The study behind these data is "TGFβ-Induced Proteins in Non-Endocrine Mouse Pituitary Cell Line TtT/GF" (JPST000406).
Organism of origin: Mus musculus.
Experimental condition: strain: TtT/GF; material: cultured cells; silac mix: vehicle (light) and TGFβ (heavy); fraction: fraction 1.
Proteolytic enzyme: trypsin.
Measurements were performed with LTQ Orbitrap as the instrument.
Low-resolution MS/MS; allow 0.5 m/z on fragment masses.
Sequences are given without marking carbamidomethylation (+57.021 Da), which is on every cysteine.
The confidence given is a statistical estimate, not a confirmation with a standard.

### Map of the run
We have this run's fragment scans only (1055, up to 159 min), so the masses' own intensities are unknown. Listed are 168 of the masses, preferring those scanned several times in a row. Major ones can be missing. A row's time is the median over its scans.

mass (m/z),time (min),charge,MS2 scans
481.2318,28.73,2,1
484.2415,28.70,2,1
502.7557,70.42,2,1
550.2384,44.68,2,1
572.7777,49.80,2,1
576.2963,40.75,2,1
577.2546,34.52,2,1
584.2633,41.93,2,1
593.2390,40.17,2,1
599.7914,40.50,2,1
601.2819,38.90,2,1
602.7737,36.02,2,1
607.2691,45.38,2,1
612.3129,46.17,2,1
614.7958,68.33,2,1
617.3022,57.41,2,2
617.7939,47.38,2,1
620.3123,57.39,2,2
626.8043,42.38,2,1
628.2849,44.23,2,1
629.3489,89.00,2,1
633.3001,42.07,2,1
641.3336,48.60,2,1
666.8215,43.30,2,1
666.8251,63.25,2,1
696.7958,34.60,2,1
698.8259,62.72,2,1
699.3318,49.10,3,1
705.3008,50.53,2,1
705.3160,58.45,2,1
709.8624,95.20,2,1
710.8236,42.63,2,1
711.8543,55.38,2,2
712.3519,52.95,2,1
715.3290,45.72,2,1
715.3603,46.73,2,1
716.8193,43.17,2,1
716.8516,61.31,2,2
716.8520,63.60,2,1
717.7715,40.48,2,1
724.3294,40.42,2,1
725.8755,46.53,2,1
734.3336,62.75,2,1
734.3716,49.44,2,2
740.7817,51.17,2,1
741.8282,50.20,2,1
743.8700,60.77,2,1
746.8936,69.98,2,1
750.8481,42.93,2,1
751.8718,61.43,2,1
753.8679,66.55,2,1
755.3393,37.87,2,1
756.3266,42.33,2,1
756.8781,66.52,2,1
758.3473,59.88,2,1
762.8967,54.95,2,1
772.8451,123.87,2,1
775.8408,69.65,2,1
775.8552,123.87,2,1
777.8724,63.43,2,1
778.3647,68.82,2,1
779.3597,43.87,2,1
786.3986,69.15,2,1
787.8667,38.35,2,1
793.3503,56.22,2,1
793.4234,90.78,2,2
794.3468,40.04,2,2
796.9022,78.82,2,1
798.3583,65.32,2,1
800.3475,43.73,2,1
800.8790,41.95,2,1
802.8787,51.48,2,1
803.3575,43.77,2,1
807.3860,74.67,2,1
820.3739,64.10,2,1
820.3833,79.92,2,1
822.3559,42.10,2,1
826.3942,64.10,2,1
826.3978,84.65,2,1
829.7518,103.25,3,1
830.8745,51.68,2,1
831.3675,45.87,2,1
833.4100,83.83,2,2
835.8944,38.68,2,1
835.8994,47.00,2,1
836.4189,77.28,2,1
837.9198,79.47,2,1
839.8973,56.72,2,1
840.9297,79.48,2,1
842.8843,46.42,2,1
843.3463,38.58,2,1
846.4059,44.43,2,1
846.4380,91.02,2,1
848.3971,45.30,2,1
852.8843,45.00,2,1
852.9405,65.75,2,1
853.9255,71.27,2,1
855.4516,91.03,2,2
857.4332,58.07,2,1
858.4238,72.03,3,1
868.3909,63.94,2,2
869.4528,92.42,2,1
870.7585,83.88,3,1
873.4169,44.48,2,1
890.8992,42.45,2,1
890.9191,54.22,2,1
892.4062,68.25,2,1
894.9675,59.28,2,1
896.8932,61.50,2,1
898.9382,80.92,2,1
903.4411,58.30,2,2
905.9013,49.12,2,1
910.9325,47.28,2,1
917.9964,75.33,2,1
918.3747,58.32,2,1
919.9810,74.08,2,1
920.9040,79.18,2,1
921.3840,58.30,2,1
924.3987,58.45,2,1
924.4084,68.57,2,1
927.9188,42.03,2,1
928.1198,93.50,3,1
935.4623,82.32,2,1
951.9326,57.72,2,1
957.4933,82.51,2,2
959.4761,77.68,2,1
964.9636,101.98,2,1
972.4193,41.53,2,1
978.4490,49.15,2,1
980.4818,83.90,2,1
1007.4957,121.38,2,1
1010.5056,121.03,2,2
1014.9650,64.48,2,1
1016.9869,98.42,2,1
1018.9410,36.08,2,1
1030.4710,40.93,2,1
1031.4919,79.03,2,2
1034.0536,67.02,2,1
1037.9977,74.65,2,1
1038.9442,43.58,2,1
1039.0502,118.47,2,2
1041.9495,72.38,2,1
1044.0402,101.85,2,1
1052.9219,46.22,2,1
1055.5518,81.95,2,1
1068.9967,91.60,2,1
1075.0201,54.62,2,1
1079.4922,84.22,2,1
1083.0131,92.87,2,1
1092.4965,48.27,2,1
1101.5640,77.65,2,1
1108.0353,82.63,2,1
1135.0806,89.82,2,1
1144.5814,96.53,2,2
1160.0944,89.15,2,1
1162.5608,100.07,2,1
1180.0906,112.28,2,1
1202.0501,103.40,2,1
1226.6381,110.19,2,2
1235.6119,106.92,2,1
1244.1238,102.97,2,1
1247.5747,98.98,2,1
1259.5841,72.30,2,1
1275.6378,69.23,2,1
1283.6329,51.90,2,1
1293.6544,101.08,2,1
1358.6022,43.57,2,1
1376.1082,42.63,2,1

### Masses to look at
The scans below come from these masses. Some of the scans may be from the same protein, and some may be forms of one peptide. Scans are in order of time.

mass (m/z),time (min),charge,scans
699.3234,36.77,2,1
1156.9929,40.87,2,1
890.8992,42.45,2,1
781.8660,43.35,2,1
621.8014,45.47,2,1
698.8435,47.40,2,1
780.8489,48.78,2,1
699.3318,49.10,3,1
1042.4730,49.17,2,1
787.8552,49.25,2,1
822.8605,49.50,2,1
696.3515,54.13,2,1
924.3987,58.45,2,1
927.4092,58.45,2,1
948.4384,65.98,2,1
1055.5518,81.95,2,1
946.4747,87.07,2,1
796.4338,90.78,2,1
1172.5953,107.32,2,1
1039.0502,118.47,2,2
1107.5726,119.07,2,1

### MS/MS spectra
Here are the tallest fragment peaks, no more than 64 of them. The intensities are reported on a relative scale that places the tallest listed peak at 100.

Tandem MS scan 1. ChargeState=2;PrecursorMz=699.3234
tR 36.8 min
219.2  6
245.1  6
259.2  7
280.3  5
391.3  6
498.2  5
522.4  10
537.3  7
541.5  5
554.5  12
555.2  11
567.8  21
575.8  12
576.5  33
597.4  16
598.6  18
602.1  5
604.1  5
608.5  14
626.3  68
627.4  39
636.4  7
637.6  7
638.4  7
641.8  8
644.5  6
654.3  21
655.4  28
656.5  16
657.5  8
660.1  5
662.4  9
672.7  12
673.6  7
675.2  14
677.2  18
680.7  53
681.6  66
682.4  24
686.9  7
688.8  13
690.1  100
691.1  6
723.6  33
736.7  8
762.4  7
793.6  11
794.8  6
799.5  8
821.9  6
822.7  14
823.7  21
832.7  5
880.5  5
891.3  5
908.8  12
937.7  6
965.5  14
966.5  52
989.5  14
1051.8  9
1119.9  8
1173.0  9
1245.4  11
Plausible peptides:
1) DMGQGDASNLQQK[+6.0201] (prob. 0.99)
Assignments: 690.1: precursor-18(2+) | 966.5: y9 | 576.5: y11(2+) | 723.6: y6 | 989.5: b10 | 675.2: b7 | 1245.4: b12 | 522.4: y4 | 641.8: y12(2+) | 762.4: b8 | 636.4: y5 | 219.2: a2 | 391.3: y3-18 | 604.1: b6

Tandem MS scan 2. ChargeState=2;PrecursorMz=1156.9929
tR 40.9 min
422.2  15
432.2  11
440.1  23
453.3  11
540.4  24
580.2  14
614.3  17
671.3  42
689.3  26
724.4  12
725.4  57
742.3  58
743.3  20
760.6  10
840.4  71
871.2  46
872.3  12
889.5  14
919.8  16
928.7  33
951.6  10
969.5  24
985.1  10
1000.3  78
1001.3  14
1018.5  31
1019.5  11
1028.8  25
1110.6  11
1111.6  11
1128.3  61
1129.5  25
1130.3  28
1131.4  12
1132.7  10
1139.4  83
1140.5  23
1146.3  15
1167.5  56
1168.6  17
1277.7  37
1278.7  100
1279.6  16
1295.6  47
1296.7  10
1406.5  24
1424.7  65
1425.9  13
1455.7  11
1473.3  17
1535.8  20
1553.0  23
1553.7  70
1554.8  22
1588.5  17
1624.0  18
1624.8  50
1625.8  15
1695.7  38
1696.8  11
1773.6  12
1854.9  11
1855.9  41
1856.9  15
Plausible peptides:
1) EQSICAAEEQPTEDGQSDANK[+6.0201] (prob. 0.99)
Assignments: 840.4: y8 | 1553.7: y14 | 1424.7: y13 | 742.3: b7-18 | 725.4: y7 | 1167.5: y11 | 1624.8: y15 | 1295.6: y12 | 671.3: b6-18 | 1855.9: y17 | 1695.7: y16 | 928.7: y17(2+) | 1018.5: b9 | 689.3: b6 | 1028.8: y19(2+) | 969.5: y9 | 540.4: y5 | 1554.8: y14 iso1 | 1535.8: y14-18 | 1168.6: y11 iso1 | 1856.9: y17 iso1 | 1625.8: y15 iso1 | 889.5: b8 | 1425.9: y13 iso1 | 1696.8: y16 iso1 | 1019.5: b9 iso1 | 453.3: y4 | 1455.7: b13-18 | 985.1: y18(2+) | 1296.7: y12 iso1

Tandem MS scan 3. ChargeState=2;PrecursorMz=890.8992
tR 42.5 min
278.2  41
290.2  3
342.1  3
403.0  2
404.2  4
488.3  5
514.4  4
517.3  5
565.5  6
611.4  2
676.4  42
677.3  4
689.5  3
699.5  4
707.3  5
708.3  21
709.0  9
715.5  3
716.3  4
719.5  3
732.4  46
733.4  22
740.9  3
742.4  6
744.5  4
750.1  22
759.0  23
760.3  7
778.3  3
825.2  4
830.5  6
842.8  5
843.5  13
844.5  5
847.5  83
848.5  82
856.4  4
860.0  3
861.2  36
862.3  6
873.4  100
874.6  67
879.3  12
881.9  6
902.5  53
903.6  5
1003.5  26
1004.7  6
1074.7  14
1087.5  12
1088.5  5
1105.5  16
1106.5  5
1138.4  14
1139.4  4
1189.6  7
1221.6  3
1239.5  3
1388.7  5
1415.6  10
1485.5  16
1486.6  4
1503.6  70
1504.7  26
Plausible peptides:
1) YTTPEDATPEPGEDPR[+6.0201] (prob. 0.99)
Assignments: 1503.6: b14 | 902.5: y8 | 676.4: y6 | 278.2: y2 | 1504.7: b14 iso1 | 1003.5: y9 | 759.0: y14(2+) | 750.1: y14-18(2+) | 708.3: y13(2+) | 1105.5: b10 | 1074.7: y10 | 1087.5: b10-18 | 879.3: b8 | 1415.6: y13 | 1189.6: y11 | 760.3: b7-18 | 1004.7: y9 iso1 | 903.6: y8 iso1 | 1388.7: b13 | 1106.5: b10 iso1 | 707.3: b6 | 1088.5: b10-18 iso1 | 677.3: y6 iso1 | 778.3: b7 | 689.5: b6-18

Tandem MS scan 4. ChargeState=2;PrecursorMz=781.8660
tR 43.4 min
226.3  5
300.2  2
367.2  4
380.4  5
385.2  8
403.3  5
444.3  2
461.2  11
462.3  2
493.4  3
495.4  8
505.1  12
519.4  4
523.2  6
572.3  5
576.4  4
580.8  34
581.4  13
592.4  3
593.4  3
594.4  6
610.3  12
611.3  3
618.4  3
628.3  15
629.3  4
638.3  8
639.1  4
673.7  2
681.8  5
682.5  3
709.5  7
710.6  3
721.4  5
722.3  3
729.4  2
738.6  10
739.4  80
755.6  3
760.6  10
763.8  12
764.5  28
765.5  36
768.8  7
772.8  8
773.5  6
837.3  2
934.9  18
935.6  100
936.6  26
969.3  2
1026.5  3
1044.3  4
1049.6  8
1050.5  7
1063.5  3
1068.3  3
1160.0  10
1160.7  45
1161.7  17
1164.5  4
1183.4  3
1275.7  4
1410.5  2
Plausible peptides:
1) EASDPQPEDVDGGLK[+6.0201] (prob. 0.99)
Assignments: 935.6: y9 | 1160.7: y11 | 580.8: y11(2+) | 936.6: y9 iso1 | 1161.7: y11 iso1 | 628.3: b6 | 610.3: b6-18 | 385.2: b4-18 | 495.4: y5 | 709.5: y7 | 594.4: y6 | 403.3: b4 | 380.4: y4 | 1275.7: y12 | 629.3: b6 iso1 | 576.4: y6-18 | 710.6: y7 iso1 | 1063.5: y10 | 969.3: b9 | 837.3: b8-17 | 1410.5: b14

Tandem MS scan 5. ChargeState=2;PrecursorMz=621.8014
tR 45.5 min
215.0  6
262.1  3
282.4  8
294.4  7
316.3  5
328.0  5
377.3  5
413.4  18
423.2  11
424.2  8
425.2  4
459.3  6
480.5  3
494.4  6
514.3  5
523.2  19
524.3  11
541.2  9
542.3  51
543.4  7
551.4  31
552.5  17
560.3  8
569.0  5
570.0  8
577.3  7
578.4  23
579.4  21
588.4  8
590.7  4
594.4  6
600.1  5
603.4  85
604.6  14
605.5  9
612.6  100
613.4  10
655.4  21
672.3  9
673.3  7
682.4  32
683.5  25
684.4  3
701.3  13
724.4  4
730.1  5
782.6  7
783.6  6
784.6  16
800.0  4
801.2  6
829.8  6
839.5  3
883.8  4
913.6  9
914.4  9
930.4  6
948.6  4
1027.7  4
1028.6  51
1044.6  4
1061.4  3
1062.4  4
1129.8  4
Plausible peptides:
1) LTDEEIEMTR[+6.0201] (prob. 0.99)
Assignments: 612.6: precursor-18(2+) | 1028.6: y8 | 542.3: y4 | 655.4: y5 | 413.4: y3 | 784.6: y6 | 701.3: b6 | 913.6: y7 | 282.4: y2 | 588.4: b5 | 543.4: y4 iso1 | 459.3: b4 | 1044.6: b9-18 | 1129.8: y9

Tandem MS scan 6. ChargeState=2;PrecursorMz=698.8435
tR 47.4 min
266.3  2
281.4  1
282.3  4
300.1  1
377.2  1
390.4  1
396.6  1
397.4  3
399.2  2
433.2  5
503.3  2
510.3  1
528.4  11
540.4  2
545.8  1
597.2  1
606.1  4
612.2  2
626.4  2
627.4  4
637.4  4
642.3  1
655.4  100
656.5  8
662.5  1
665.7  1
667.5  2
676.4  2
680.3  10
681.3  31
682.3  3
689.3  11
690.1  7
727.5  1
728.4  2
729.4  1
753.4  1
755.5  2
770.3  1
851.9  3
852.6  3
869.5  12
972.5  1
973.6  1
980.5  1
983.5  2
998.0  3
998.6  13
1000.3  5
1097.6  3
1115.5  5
Plausible peptides:
1) ADIVENQVMDTR[+6.0201] (prob. 0.99)
Assignments: 998.6: y8 | 869.5: y7 or b8 | 528.4: y4 or b5 | 1115.5: b10 | 606.1: y10(2+) | 627.4: y5 | 397.4: y3 | 983.5: b9-17 | 755.5: y6 | 399.2: b4

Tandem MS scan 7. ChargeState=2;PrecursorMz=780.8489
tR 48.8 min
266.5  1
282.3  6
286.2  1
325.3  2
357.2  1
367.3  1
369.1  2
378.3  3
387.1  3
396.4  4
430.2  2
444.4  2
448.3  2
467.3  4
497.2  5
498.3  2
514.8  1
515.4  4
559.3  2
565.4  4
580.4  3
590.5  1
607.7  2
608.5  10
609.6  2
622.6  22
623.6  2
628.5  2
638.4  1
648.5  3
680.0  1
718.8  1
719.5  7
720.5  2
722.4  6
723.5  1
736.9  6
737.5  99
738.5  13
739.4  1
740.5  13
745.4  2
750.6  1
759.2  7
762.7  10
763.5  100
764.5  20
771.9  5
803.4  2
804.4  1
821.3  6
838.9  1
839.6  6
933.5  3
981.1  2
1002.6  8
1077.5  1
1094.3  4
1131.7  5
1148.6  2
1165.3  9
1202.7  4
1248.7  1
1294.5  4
Plausible peptides:
1) NDEAEYVCIAENK[+6.0201] (prob. 0.99)
Assignments: 740.5: y6 | 1165.3: b10 | 1002.6: y8 | 821.3: b7 | 839.6: y7 | 771.9: precursor-18(2+) | 1131.7: y9 | 467.3: y4 | 1294.5: b11 | 396.4: y3 | 1202.7: y10 | 378.3: y3-18 | 580.4: y5 | 559.3: b5 | 803.4: b7-18

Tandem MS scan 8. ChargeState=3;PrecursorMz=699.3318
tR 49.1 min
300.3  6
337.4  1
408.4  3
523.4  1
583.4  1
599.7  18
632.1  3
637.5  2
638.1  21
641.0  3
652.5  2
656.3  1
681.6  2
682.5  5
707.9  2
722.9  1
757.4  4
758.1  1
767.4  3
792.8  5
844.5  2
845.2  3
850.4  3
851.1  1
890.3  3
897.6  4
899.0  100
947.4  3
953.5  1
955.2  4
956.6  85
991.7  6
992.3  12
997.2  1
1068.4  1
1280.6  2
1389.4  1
Plausible peptides:
1) IADPDAVK[+6.0201]PDDWDEDAPSK[+6.0201] (prob. 0.99)
Assignments: 899.0: y16(2+) | 956.6: y17(2+) | 638.1: y17(3+) | 599.7: y16(3+) | 992.3: y18(2+) | 300.3: b3 | 682.5: b7 | 757.4: y13(2+) | 890.3: y16-18(2+) | 850.4: y15(2+) | 845.2: b15(2+) | 408.4: y4 | 767.4: y7 | 641.0: y11(2+) | 1280.6: y11 | 707.9: y12(2+) | 652.5: y6 | 583.4: b6 | 337.4: y3

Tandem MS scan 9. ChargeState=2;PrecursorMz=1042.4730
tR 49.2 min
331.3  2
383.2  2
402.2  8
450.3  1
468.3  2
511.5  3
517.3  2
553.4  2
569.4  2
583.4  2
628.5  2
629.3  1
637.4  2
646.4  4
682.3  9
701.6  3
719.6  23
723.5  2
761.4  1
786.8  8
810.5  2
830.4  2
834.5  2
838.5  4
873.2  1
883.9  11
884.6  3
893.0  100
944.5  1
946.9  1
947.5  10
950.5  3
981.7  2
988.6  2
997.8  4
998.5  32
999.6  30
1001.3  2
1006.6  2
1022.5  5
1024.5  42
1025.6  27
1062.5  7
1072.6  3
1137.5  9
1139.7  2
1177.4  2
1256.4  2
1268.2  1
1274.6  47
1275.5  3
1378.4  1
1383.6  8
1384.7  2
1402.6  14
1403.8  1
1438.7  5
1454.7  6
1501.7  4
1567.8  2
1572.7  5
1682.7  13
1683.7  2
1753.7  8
Relative to scan 8, the neutral mass is about 12.04 Da lighter. Shared peaks include that scan's b7. Moved by the same mass, divided by the ion's charge: scan 8's y16(2+) to 893.0, y17(2+) to 950.5.
Plausible peptides:
1) IADPDAVKPDDWDEDAPSK (prob. 0.99)
Assignments: 893.0: y16(2+) | 1274.6: y11 | 1402.6: y12 | 1682.7: b15 | 883.9: y16-18(2+) | 947.5: y8 | 682.3: b7 | 1137.5: b11 | 402.2: y4 | 1753.7: b16 | 786.8: y14(2+) | 1062.5: y9 | 1022.5: b10 | 1572.7: y14 | 1438.7: b13 | 646.4: y6 | 1501.7: y13 | 1275.5: y11 iso1 | 950.5: y17(2+) | 331.3: y3 | 569.4: b11(2+) | 1567.8: b14 | 810.5: b8 | 1683.7: b15 iso1 | 517.3: y5 | 761.4: y7

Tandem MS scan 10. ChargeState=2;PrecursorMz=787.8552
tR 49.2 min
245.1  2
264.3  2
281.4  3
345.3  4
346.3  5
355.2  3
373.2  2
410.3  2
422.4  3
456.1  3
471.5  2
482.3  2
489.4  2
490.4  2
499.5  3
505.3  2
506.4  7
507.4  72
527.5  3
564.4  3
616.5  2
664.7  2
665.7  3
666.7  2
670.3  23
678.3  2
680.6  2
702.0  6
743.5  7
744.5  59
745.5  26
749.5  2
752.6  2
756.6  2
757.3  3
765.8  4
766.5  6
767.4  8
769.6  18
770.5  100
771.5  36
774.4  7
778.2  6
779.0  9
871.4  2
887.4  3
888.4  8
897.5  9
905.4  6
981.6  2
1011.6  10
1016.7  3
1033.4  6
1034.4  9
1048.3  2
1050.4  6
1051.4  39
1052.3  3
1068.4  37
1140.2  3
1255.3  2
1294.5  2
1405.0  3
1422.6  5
Plausible peptides:
1) GDFDENLNYPEQK[+6.0201] (prob. 0.99)
Assignments: 507.4: y4 | 1051.4: b9-17 | 1068.4: b9 | 670.3: y5 | 1011.6: y8 | 779.0: precursor-18(2+) | 897.5: y7 | 888.4: b8-17 | 767.4: y6-17 | 774.4: b7-17 | 506.4: y8(2+) | 702.0: y11(2+) | 905.4: b8 | 1050.4: b9-18 | 1422.6: b12 | 887.4: b8-18 | 1052.3: b9-17 iso1 | 1294.5: b11 | 410.3: y3 | 264.3: y2-17 | 678.3: b6

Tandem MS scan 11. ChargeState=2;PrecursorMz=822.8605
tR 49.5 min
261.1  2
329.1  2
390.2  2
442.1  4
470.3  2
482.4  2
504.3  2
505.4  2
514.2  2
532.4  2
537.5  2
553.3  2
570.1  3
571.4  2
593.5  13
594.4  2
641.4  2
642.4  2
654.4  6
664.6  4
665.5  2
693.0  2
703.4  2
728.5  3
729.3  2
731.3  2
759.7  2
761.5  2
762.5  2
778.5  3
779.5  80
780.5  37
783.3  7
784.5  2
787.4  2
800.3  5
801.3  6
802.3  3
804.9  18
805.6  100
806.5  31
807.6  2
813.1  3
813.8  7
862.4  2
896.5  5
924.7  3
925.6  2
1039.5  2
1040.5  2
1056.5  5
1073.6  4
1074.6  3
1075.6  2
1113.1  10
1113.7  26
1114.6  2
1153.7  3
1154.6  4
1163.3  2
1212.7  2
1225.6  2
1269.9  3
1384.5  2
Plausible peptides:
1) MEDGVGCLETAEEAK[+6.0201] (prob. 0.90)
Assignments: 1113.7: y10 | 783.3: y7 | 654.4: y6 | 896.5: y8 | 1056.5: y9 | 261.1: b2 | 1212.7: y11 | 693.0: y13(2+) | 532.4: b5 | 514.2: b5-18 | 571.4: b6-18 | 1114.6: y10 iso1 | 553.3: y5 | 784.5: y7 iso1

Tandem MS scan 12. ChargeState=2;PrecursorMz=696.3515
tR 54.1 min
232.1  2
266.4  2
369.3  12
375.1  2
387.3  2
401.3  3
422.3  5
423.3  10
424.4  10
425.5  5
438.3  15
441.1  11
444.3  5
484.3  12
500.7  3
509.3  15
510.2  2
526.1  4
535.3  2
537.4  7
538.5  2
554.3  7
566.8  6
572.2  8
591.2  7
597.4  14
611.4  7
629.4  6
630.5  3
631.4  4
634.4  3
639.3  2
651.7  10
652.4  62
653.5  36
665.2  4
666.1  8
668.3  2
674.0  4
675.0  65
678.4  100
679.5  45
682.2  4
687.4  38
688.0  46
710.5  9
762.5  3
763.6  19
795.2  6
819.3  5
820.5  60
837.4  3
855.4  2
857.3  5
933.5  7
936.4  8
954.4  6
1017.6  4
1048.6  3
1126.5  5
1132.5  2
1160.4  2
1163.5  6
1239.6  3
Plausible peptides:
1) EVDDLGPEVGDIK[+6.0201] (prob. 0.99)
Assignments: 820.5: y8 | 687.4: precursor-18(2+) | 763.6: y7 | 438.3: y4 | 441.1: b4-18 | 936.4: b9-18 | 572.2: b5 | 933.5: y9 | 537.4: y5 | 554.3: b5-18 | 611.4: b6-18 | 629.4: b6 | 1163.5: y11 | 954.4: b9 | 1126.5: b11 | 1048.6: y10 | 837.4: b8-18 | 1239.6: b12 | 630.5: b6 iso1 | 538.5: y5 iso1 | 266.4: y2 | 855.4: b8

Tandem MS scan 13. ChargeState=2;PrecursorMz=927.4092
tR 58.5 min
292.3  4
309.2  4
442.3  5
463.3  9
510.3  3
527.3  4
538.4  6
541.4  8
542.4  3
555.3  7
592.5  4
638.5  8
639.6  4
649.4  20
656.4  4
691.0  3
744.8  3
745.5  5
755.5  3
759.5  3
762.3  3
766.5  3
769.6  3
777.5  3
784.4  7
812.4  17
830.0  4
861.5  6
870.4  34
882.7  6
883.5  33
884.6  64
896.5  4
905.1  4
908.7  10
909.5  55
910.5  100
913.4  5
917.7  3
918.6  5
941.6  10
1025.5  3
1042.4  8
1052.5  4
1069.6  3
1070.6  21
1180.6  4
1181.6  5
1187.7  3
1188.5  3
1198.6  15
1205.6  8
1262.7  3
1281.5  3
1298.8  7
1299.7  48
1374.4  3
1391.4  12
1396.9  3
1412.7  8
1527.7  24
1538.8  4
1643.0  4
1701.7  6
Plausible peptides:
1) NPDDITQEEYGEFYK[+6.0201] (prob. 0.99)
Assignments: 1299.7: y10 | 870.4: y14(2+) | 1527.7: y12 | 1070.6: y8 | 649.4: y5 | 812.4: y6 | 1198.6: y9 | 1391.4: b12 | 941.6: y7 | 463.3: y3 | 1412.7: y11 | 1205.6: b10 | 1042.4: b9 | 784.4: b7 | 555.3: b5 | 538.4: b5-17 | 1701.7: b14 | 918.6: precursor-18(2+) | 442.3: b4 | 1181.6: y9-17 | 913.4: b8 | 656.4: b6 | 527.3: a5 | 592.5: y4 | 1180.6: y9-18 | 1538.8: b13 | 309.2: b3-18 | 1052.5: y8-18 | 896.5: b8-17 | 766.5: b7-18 | 1025.5: b9-17 | 1188.5: b10-17 | 1262.7: b11

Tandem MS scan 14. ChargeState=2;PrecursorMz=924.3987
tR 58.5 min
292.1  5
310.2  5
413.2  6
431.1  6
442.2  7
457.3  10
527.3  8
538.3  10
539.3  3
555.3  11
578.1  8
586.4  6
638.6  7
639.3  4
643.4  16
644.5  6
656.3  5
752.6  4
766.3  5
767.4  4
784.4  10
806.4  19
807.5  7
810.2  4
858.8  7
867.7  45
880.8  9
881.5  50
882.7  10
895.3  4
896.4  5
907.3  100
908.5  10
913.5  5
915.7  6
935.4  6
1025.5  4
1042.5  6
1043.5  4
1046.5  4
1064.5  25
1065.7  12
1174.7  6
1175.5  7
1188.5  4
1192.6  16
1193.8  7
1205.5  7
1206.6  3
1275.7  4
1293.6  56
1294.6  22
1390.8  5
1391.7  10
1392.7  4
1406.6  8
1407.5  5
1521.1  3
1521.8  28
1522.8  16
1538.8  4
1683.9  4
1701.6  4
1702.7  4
Compared with scan 13, the neutral mass is about 6.02 Da lighter. Shared peaks include scan 13's b6, b7, b8, b9, b10, b12, b13 and b14. Moved by the same mass: scan 13's y3 to 457.3, y4 to 586.4, y5 to 643.4, y6 to 806.4, y7 to 935.4.
Plausible peptides:
1) NPDDITQEEYGEFYK (prob. 0.99)
Assignments: 1293.6: y10 | 867.7: y14(2+) | 1521.8: y12 | 1064.5: y8 | 1294.6: y10 iso1 | 806.4: y6 | 1192.6: y9 | 643.4: y5 | 1522.8: y12 iso1 | 1065.7: y8 iso1 | 555.3: b5 | 457.3: y3 | 1391.7: b12 | 538.3: b5-17 | 784.4: b7 | 527.3: a5 | 1406.6: y11 | 1193.8: y9 iso1 | 1175.5: y9-17 | 442.2: b4 | 1205.5: b10 | 807.5: y6 iso1 | 915.7: precursor-18(2+) | 935.4: y7 | 1042.5: b9 | 1174.7: y9-18 | 586.4: y4 | 644.5: y5 iso1 | 656.3: b6 | 913.5: b8 | 896.4: b8-17 | 1407.5: y11 iso1 | 1702.7: b14 iso1 | 1046.5: y8-18 | 1538.8: b13 | 1188.5: b10-17 | 1392.7: b12 iso1 | 1025.5: b9-17 | 1701.6: b14 | 1043.5: b9 iso1 | 1275.7: y10-18 | 1683.9: b14-18 | 539.3: b5-17 iso1 | 1206.6: b10 iso1

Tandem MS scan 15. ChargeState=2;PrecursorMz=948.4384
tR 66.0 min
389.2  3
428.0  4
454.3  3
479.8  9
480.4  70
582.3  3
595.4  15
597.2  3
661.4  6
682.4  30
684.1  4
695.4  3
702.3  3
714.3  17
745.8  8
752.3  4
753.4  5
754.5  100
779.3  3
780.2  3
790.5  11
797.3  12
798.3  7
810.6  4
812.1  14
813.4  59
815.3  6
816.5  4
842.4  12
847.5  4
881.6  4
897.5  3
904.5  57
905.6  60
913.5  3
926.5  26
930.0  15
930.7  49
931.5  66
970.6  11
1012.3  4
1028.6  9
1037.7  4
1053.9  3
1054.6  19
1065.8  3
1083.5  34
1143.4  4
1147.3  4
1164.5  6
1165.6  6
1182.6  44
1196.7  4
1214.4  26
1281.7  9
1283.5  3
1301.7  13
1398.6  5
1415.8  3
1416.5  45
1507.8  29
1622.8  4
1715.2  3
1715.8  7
Plausible peptides:
1) AMADPEVQQIMSDPAMR[+6.0201] (prob. 0.99)
Assignments: 754.5: y13(2+) | 480.4: y4 | 813.4: y7 | 1416.5: b13 | 1182.6: y10 | 1083.5: b10 | 682.4: y6 | 1507.8: y13 | 1214.4: b11 | 926.5: y8 | 1054.6: y9 | 714.3: b7 | 595.4: y5 | 812.1: y14(2+) | 1301.7: b12 | 842.4: b8 | 970.6: b9 | 1281.7: y11 | 1715.8: b16 | 1164.5: y10-18 | 1398.6: b13-18 | 847.5: y15(2+) | 1196.7: b11-18 | 1622.8: y14 | 389.2: b4 | 597.2: b6-18

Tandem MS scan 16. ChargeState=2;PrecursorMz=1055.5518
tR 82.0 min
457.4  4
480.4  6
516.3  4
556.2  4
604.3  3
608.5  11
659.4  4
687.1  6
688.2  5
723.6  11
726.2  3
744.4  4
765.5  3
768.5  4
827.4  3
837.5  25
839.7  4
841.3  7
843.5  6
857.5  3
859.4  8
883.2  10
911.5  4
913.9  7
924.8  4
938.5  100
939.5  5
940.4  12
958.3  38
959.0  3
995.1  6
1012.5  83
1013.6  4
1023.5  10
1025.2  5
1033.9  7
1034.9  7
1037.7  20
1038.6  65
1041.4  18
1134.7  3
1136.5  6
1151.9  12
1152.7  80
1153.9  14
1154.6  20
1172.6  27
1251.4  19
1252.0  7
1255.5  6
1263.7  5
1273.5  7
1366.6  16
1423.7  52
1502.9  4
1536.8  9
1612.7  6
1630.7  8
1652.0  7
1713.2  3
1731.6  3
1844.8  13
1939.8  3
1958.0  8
Plausible peptides:
1) MLVDDIGDVTITNDGATILK[+6.0201] (prob. 0.99)
Assignments: 938.5: y9 | 1152.7: y11 | 1423.7: y14 | 958.3: b9 | 1172.6: b11 | 837.5: y8 | 1154.6: b11-18 | 1041.4: b10-18 | 1366.6: y13 | 1153.9: y11 iso1 | 1844.8: b18 | 940.4: b9-18 | 723.6: y7 | 608.5: y6 | 1536.8: y15 | 859.4: b8 | 1958.0: b19 | 1630.7: b16 | 841.3: b8-18 | 1652.0: y16 | 1273.5: b12 | 1255.5: b12-18 | 687.1: b6 | 480.4: y4 | 1612.7: b16-18 | 939.5: y9 iso1 | 556.2: b5-18 | 744.4: b7 | 1502.9: b14 | 659.4: a6 | 726.2: b7-18 | 1134.7: y11-18 | 1939.8: b19-18

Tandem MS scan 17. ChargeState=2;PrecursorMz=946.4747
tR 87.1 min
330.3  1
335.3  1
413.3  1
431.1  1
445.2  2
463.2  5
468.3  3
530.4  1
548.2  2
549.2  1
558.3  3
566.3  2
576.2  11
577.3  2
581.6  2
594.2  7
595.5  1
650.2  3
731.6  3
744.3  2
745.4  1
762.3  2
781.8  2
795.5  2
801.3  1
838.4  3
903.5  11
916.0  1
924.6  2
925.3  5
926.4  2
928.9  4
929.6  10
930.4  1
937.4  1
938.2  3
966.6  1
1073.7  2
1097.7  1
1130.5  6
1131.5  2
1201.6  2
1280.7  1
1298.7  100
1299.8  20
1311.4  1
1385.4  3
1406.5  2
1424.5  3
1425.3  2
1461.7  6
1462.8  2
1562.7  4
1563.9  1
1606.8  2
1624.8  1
Plausible peptides:
1) TDITYPAGFMDVISIDK[+6.0201] (prob. 0.99)
Assignments: 1298.7: y12 | 1299.8: y12 iso1 | 576.2: b5-18 | 594.2: b5 | 1130.5: y10 | 1461.7: y13 | 1562.7: y14 | 731.6: y13(2+) | 468.3: y4 | 1424.5: b13 | 838.4: y15(2+) | 1462.8: y13 iso1 | 795.5: y7 | 1201.6: y11 | 566.3: a5 | 1131.5: y10 iso1 | 577.3: b5-18 iso1 | 1606.8: b15-18 | 1425.3: b13 iso1 | 1563.9: y14 iso1

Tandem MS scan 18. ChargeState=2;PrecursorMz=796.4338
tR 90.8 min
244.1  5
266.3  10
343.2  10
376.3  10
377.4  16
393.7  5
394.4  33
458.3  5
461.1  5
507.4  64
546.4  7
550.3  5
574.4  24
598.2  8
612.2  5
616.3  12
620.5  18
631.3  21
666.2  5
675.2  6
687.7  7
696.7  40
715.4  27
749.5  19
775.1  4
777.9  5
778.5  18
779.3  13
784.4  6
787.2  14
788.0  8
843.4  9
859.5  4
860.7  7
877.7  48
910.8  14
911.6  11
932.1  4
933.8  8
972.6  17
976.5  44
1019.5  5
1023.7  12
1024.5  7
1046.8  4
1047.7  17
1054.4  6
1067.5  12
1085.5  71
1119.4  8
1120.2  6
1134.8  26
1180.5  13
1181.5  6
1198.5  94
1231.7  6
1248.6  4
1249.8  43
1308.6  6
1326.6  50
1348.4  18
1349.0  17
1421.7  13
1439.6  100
Plausible peptides:
1) DQVDSAVQELLQLK[+6.0201] (prob. 0.99)
Assignments: 1439.6: b13 | 1198.5: b11 | 1085.5: b10 | 507.4: y4 | 1326.6: b12 | 877.7: y7 | 976.5: y8 | 1249.8: y11 | 394.4: y3 | 715.4: b7 | 1134.8: y10 | 749.5: y6 | 620.5: y5 | 972.6: b9 | 1047.7: y9 | 1349.0: y12 | 377.4: y3-17 | 1180.5: b11-18 | 1421.7: b13-18 | 616.3: b6 | 1067.5: b10-18 | 343.2: b3 | 266.3: y2 | 376.3: y3-18 | 843.4: b8 | 598.2: b6-18 | 860.7: y7-17 | 675.2: y12(2+) | 1308.6: b12-18 | 1231.7: y11-18 | 458.3: b4 | 666.2: y12-18(2+) | 244.1: b2 | 859.5: y7-18

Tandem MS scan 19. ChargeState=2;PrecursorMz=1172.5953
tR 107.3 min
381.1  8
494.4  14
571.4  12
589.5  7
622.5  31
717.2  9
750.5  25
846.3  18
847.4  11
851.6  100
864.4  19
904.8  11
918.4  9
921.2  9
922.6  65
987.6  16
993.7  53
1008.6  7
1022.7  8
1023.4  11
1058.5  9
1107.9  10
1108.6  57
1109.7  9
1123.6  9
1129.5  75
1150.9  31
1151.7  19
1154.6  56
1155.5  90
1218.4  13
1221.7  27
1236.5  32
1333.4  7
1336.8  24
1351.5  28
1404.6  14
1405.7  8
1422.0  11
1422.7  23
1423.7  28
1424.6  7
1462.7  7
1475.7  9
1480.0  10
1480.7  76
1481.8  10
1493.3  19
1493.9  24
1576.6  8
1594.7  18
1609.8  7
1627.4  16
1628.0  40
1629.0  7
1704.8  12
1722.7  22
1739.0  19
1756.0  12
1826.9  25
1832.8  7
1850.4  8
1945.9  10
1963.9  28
Plausible peptides:
1) EVAAFAQFGSDLDAATQQLLSR[+6.0201] (prob. 0.99)
Assignments: 851.6: y7 | 1480.7: y14 | 922.6: y8 | 1108.6: y10 | 993.7: y9 | 1628.0: y15 | 1236.5: b12 | 622.5: y5 | 1351.5: b13 | 1423.7: y13 | 1963.9: b19 | 1221.7: y11 | 1826.9: y17 | 750.5: y6 | 1493.9: b15 | 1336.8: y12 | 1422.7: b14 | 1722.7: b17 | 864.4: b8 | 846.3: b8-18 | 1594.7: b16 | 987.6: y18(2+) | 494.4: y4 | 1404.6: b14-18 | 1756.0: y16 | 571.4: b6-18 | 1704.8: b17-18 | 1023.4: y19(2+) | 1945.9: b19-18 | 1481.8: y14 iso1 | 1123.6: b11 | 1109.7: y10 iso1 | 1058.5: y20(2+) | 1475.7: b15-18 | 717.2: b7 | 381.1: y3 | 1576.6: b16-18 | 1629.0: y15 iso1 | 1008.6: b10 | 589.5: b6 | 1333.4: b13-18 | 1424.6: y13 iso1 | 1609.8: y15-18 | 1462.7: y14-18 | 1832.8: b18-18

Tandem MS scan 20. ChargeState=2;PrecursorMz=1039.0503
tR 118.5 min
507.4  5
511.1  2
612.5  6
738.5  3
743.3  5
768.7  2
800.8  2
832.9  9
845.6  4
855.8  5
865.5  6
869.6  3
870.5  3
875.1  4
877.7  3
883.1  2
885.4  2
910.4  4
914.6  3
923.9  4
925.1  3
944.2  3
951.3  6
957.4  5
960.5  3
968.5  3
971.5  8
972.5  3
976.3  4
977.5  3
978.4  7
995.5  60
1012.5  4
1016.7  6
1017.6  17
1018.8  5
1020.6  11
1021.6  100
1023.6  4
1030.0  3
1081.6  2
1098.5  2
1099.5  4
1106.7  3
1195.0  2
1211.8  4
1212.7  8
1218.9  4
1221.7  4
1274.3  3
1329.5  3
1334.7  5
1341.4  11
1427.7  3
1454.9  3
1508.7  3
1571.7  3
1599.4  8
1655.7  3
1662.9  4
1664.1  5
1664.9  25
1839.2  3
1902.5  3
Plausible peptides:
1) DPSLPLLELQDIMTSVSGR[+6.0201] (prob. 0.99)
Assignments: 1664.9: y15 | 1341.4: y12 | 832.9: y15(2+) | 971.5: y9 | 1212.7: y11 | 978.4: b9 | 865.5: b8 | 612.5: y6 | 743.3: y7 | 1334.7: b12 | 1221.7: b11 | 1099.5: y10 | 1030.0: precursor-18(2+) | 960.5: b9-18 | 1106.7: b10 | 1454.9: y13 | 972.5: y9 iso1 | 511.1: y5 | 1081.6: y10-18

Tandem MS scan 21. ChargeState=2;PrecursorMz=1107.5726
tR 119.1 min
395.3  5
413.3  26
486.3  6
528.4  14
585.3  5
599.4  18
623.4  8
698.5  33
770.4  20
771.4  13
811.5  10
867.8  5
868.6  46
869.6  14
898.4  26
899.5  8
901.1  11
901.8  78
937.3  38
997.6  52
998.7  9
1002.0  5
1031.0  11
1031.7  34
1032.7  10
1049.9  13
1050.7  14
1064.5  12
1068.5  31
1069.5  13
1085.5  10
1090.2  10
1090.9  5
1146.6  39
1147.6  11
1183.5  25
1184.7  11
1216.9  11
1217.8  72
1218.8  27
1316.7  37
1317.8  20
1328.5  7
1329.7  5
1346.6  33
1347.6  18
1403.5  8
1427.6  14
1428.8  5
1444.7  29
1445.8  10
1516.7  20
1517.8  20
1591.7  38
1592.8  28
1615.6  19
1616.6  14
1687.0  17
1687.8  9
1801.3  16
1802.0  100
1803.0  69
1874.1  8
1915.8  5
Plausible peptides:
1) DPEAPIFQVADYGIVADLFK[+6.0201] (prob. 0.99)
Assignments: 1802.0: y16 | 901.8: y16(2+) | 1217.8: y11 | 1803.0: y16 iso1 | 997.6: b9 | 868.6: y8 | 1146.6: y10 | 1591.7: y14 | 937.3: y17(2+) | 1316.7: y12 | 1031.7: y9 | 698.5: y6 | 1346.6: b12 | 1068.5: b10 | 1444.7: y13 | 1592.8: y14 iso1 | 1218.8: y11 iso1 | 898.4: b8 | 413.3: y3 or b4 | 1183.5: b11 | 1517.8: b14 iso1 | 1516.7: b14 | 1317.8: y12 iso1 | 770.4: b7 | 1615.6: b15 | 1347.6: b12 iso1 | 599.4: y5 | 1687.0: b16 or y15-18 | 869.6: y8 iso1 | 528.4: y4 | 1616.6: b15 iso1 | 1069.5: b10 iso1 | 1147.6: y10 iso1 | 1445.8: y13 iso1 | 1032.7: y9 iso1 | 811.5: y7 | 998.7: b9 iso1 | 1403.5: b13 | 899.5: b8 iso1 | 623.4: b6 | 1328.5: b12-18 | 1002.0: y18(2+)

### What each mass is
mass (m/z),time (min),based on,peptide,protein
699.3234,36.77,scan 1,DMGQGDASNLQQK[+6.0201],Slc7a5
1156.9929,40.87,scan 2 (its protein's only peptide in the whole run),EQSICAAEEQPTEDGQSDANK[+6.0201],Sec63 (rests on one peptide)
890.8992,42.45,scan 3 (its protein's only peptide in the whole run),YTTPEDATPEPGEDPR[+6.0201],Gnas (rests on one peptide)
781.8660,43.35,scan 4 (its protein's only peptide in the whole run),EASDPQPEDVDGGLK[+6.0201],Capza1 (rests on one peptide)
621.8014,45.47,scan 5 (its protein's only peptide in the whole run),LTDEEIEMTR[+6.0201],Pmpca (rests on one peptide)
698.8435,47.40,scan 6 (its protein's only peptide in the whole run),ADIVENQVMDTR[+6.0201],Gstm1 (rests on one peptide)
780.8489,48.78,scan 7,NDEAEYVCIAENK[+6.0201],Ncam1
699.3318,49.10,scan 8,IADPDAVK[+6.0201]PDDWDEDAPSK[+6.0201],Canx
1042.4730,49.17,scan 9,IADPDAVKPDDWDEDAPSK,Canx
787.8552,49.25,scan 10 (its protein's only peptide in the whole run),GDFDENLNYPEQK[+6.0201],Vps29 (rests on one peptide)
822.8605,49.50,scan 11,MEDGVGCLETAEEAK[+6.0201],Myh9
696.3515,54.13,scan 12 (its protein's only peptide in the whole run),EVDDLGPEVGDIK[+6.0201],Dhx15 (rests on one peptide)
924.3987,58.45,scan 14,NPDDITQEEYGEFYK,Hsp90ab1
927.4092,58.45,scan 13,NPDDITQEEYGEFYK[+6.0201],Hsp90ab1
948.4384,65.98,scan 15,AMADPEVQQIMSDPAMR[+6.0201],Stip1
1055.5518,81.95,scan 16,MLVDDIGDVTITNDGATILK[+6.0201],Tcp1
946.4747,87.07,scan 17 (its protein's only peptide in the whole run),TDITYPAGFMDVISIDK[+6.0201],Rps4x (rests on one peptide)
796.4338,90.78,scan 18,DQVDSAVQELLQLK[+6.0201],Eprs1
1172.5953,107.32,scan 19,EVAAFAQFGSDLDAATQQLLSR[+6.0201],Atp5f1a
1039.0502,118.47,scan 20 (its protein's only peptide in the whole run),DPSLPLLELQDIMTSVSGR[+6.0201],Acaca (rests on one peptide)
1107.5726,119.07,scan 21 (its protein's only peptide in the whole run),DPEAPIFQVADYGIVADLFK[+6.0201],Etfa (rests on one peptide)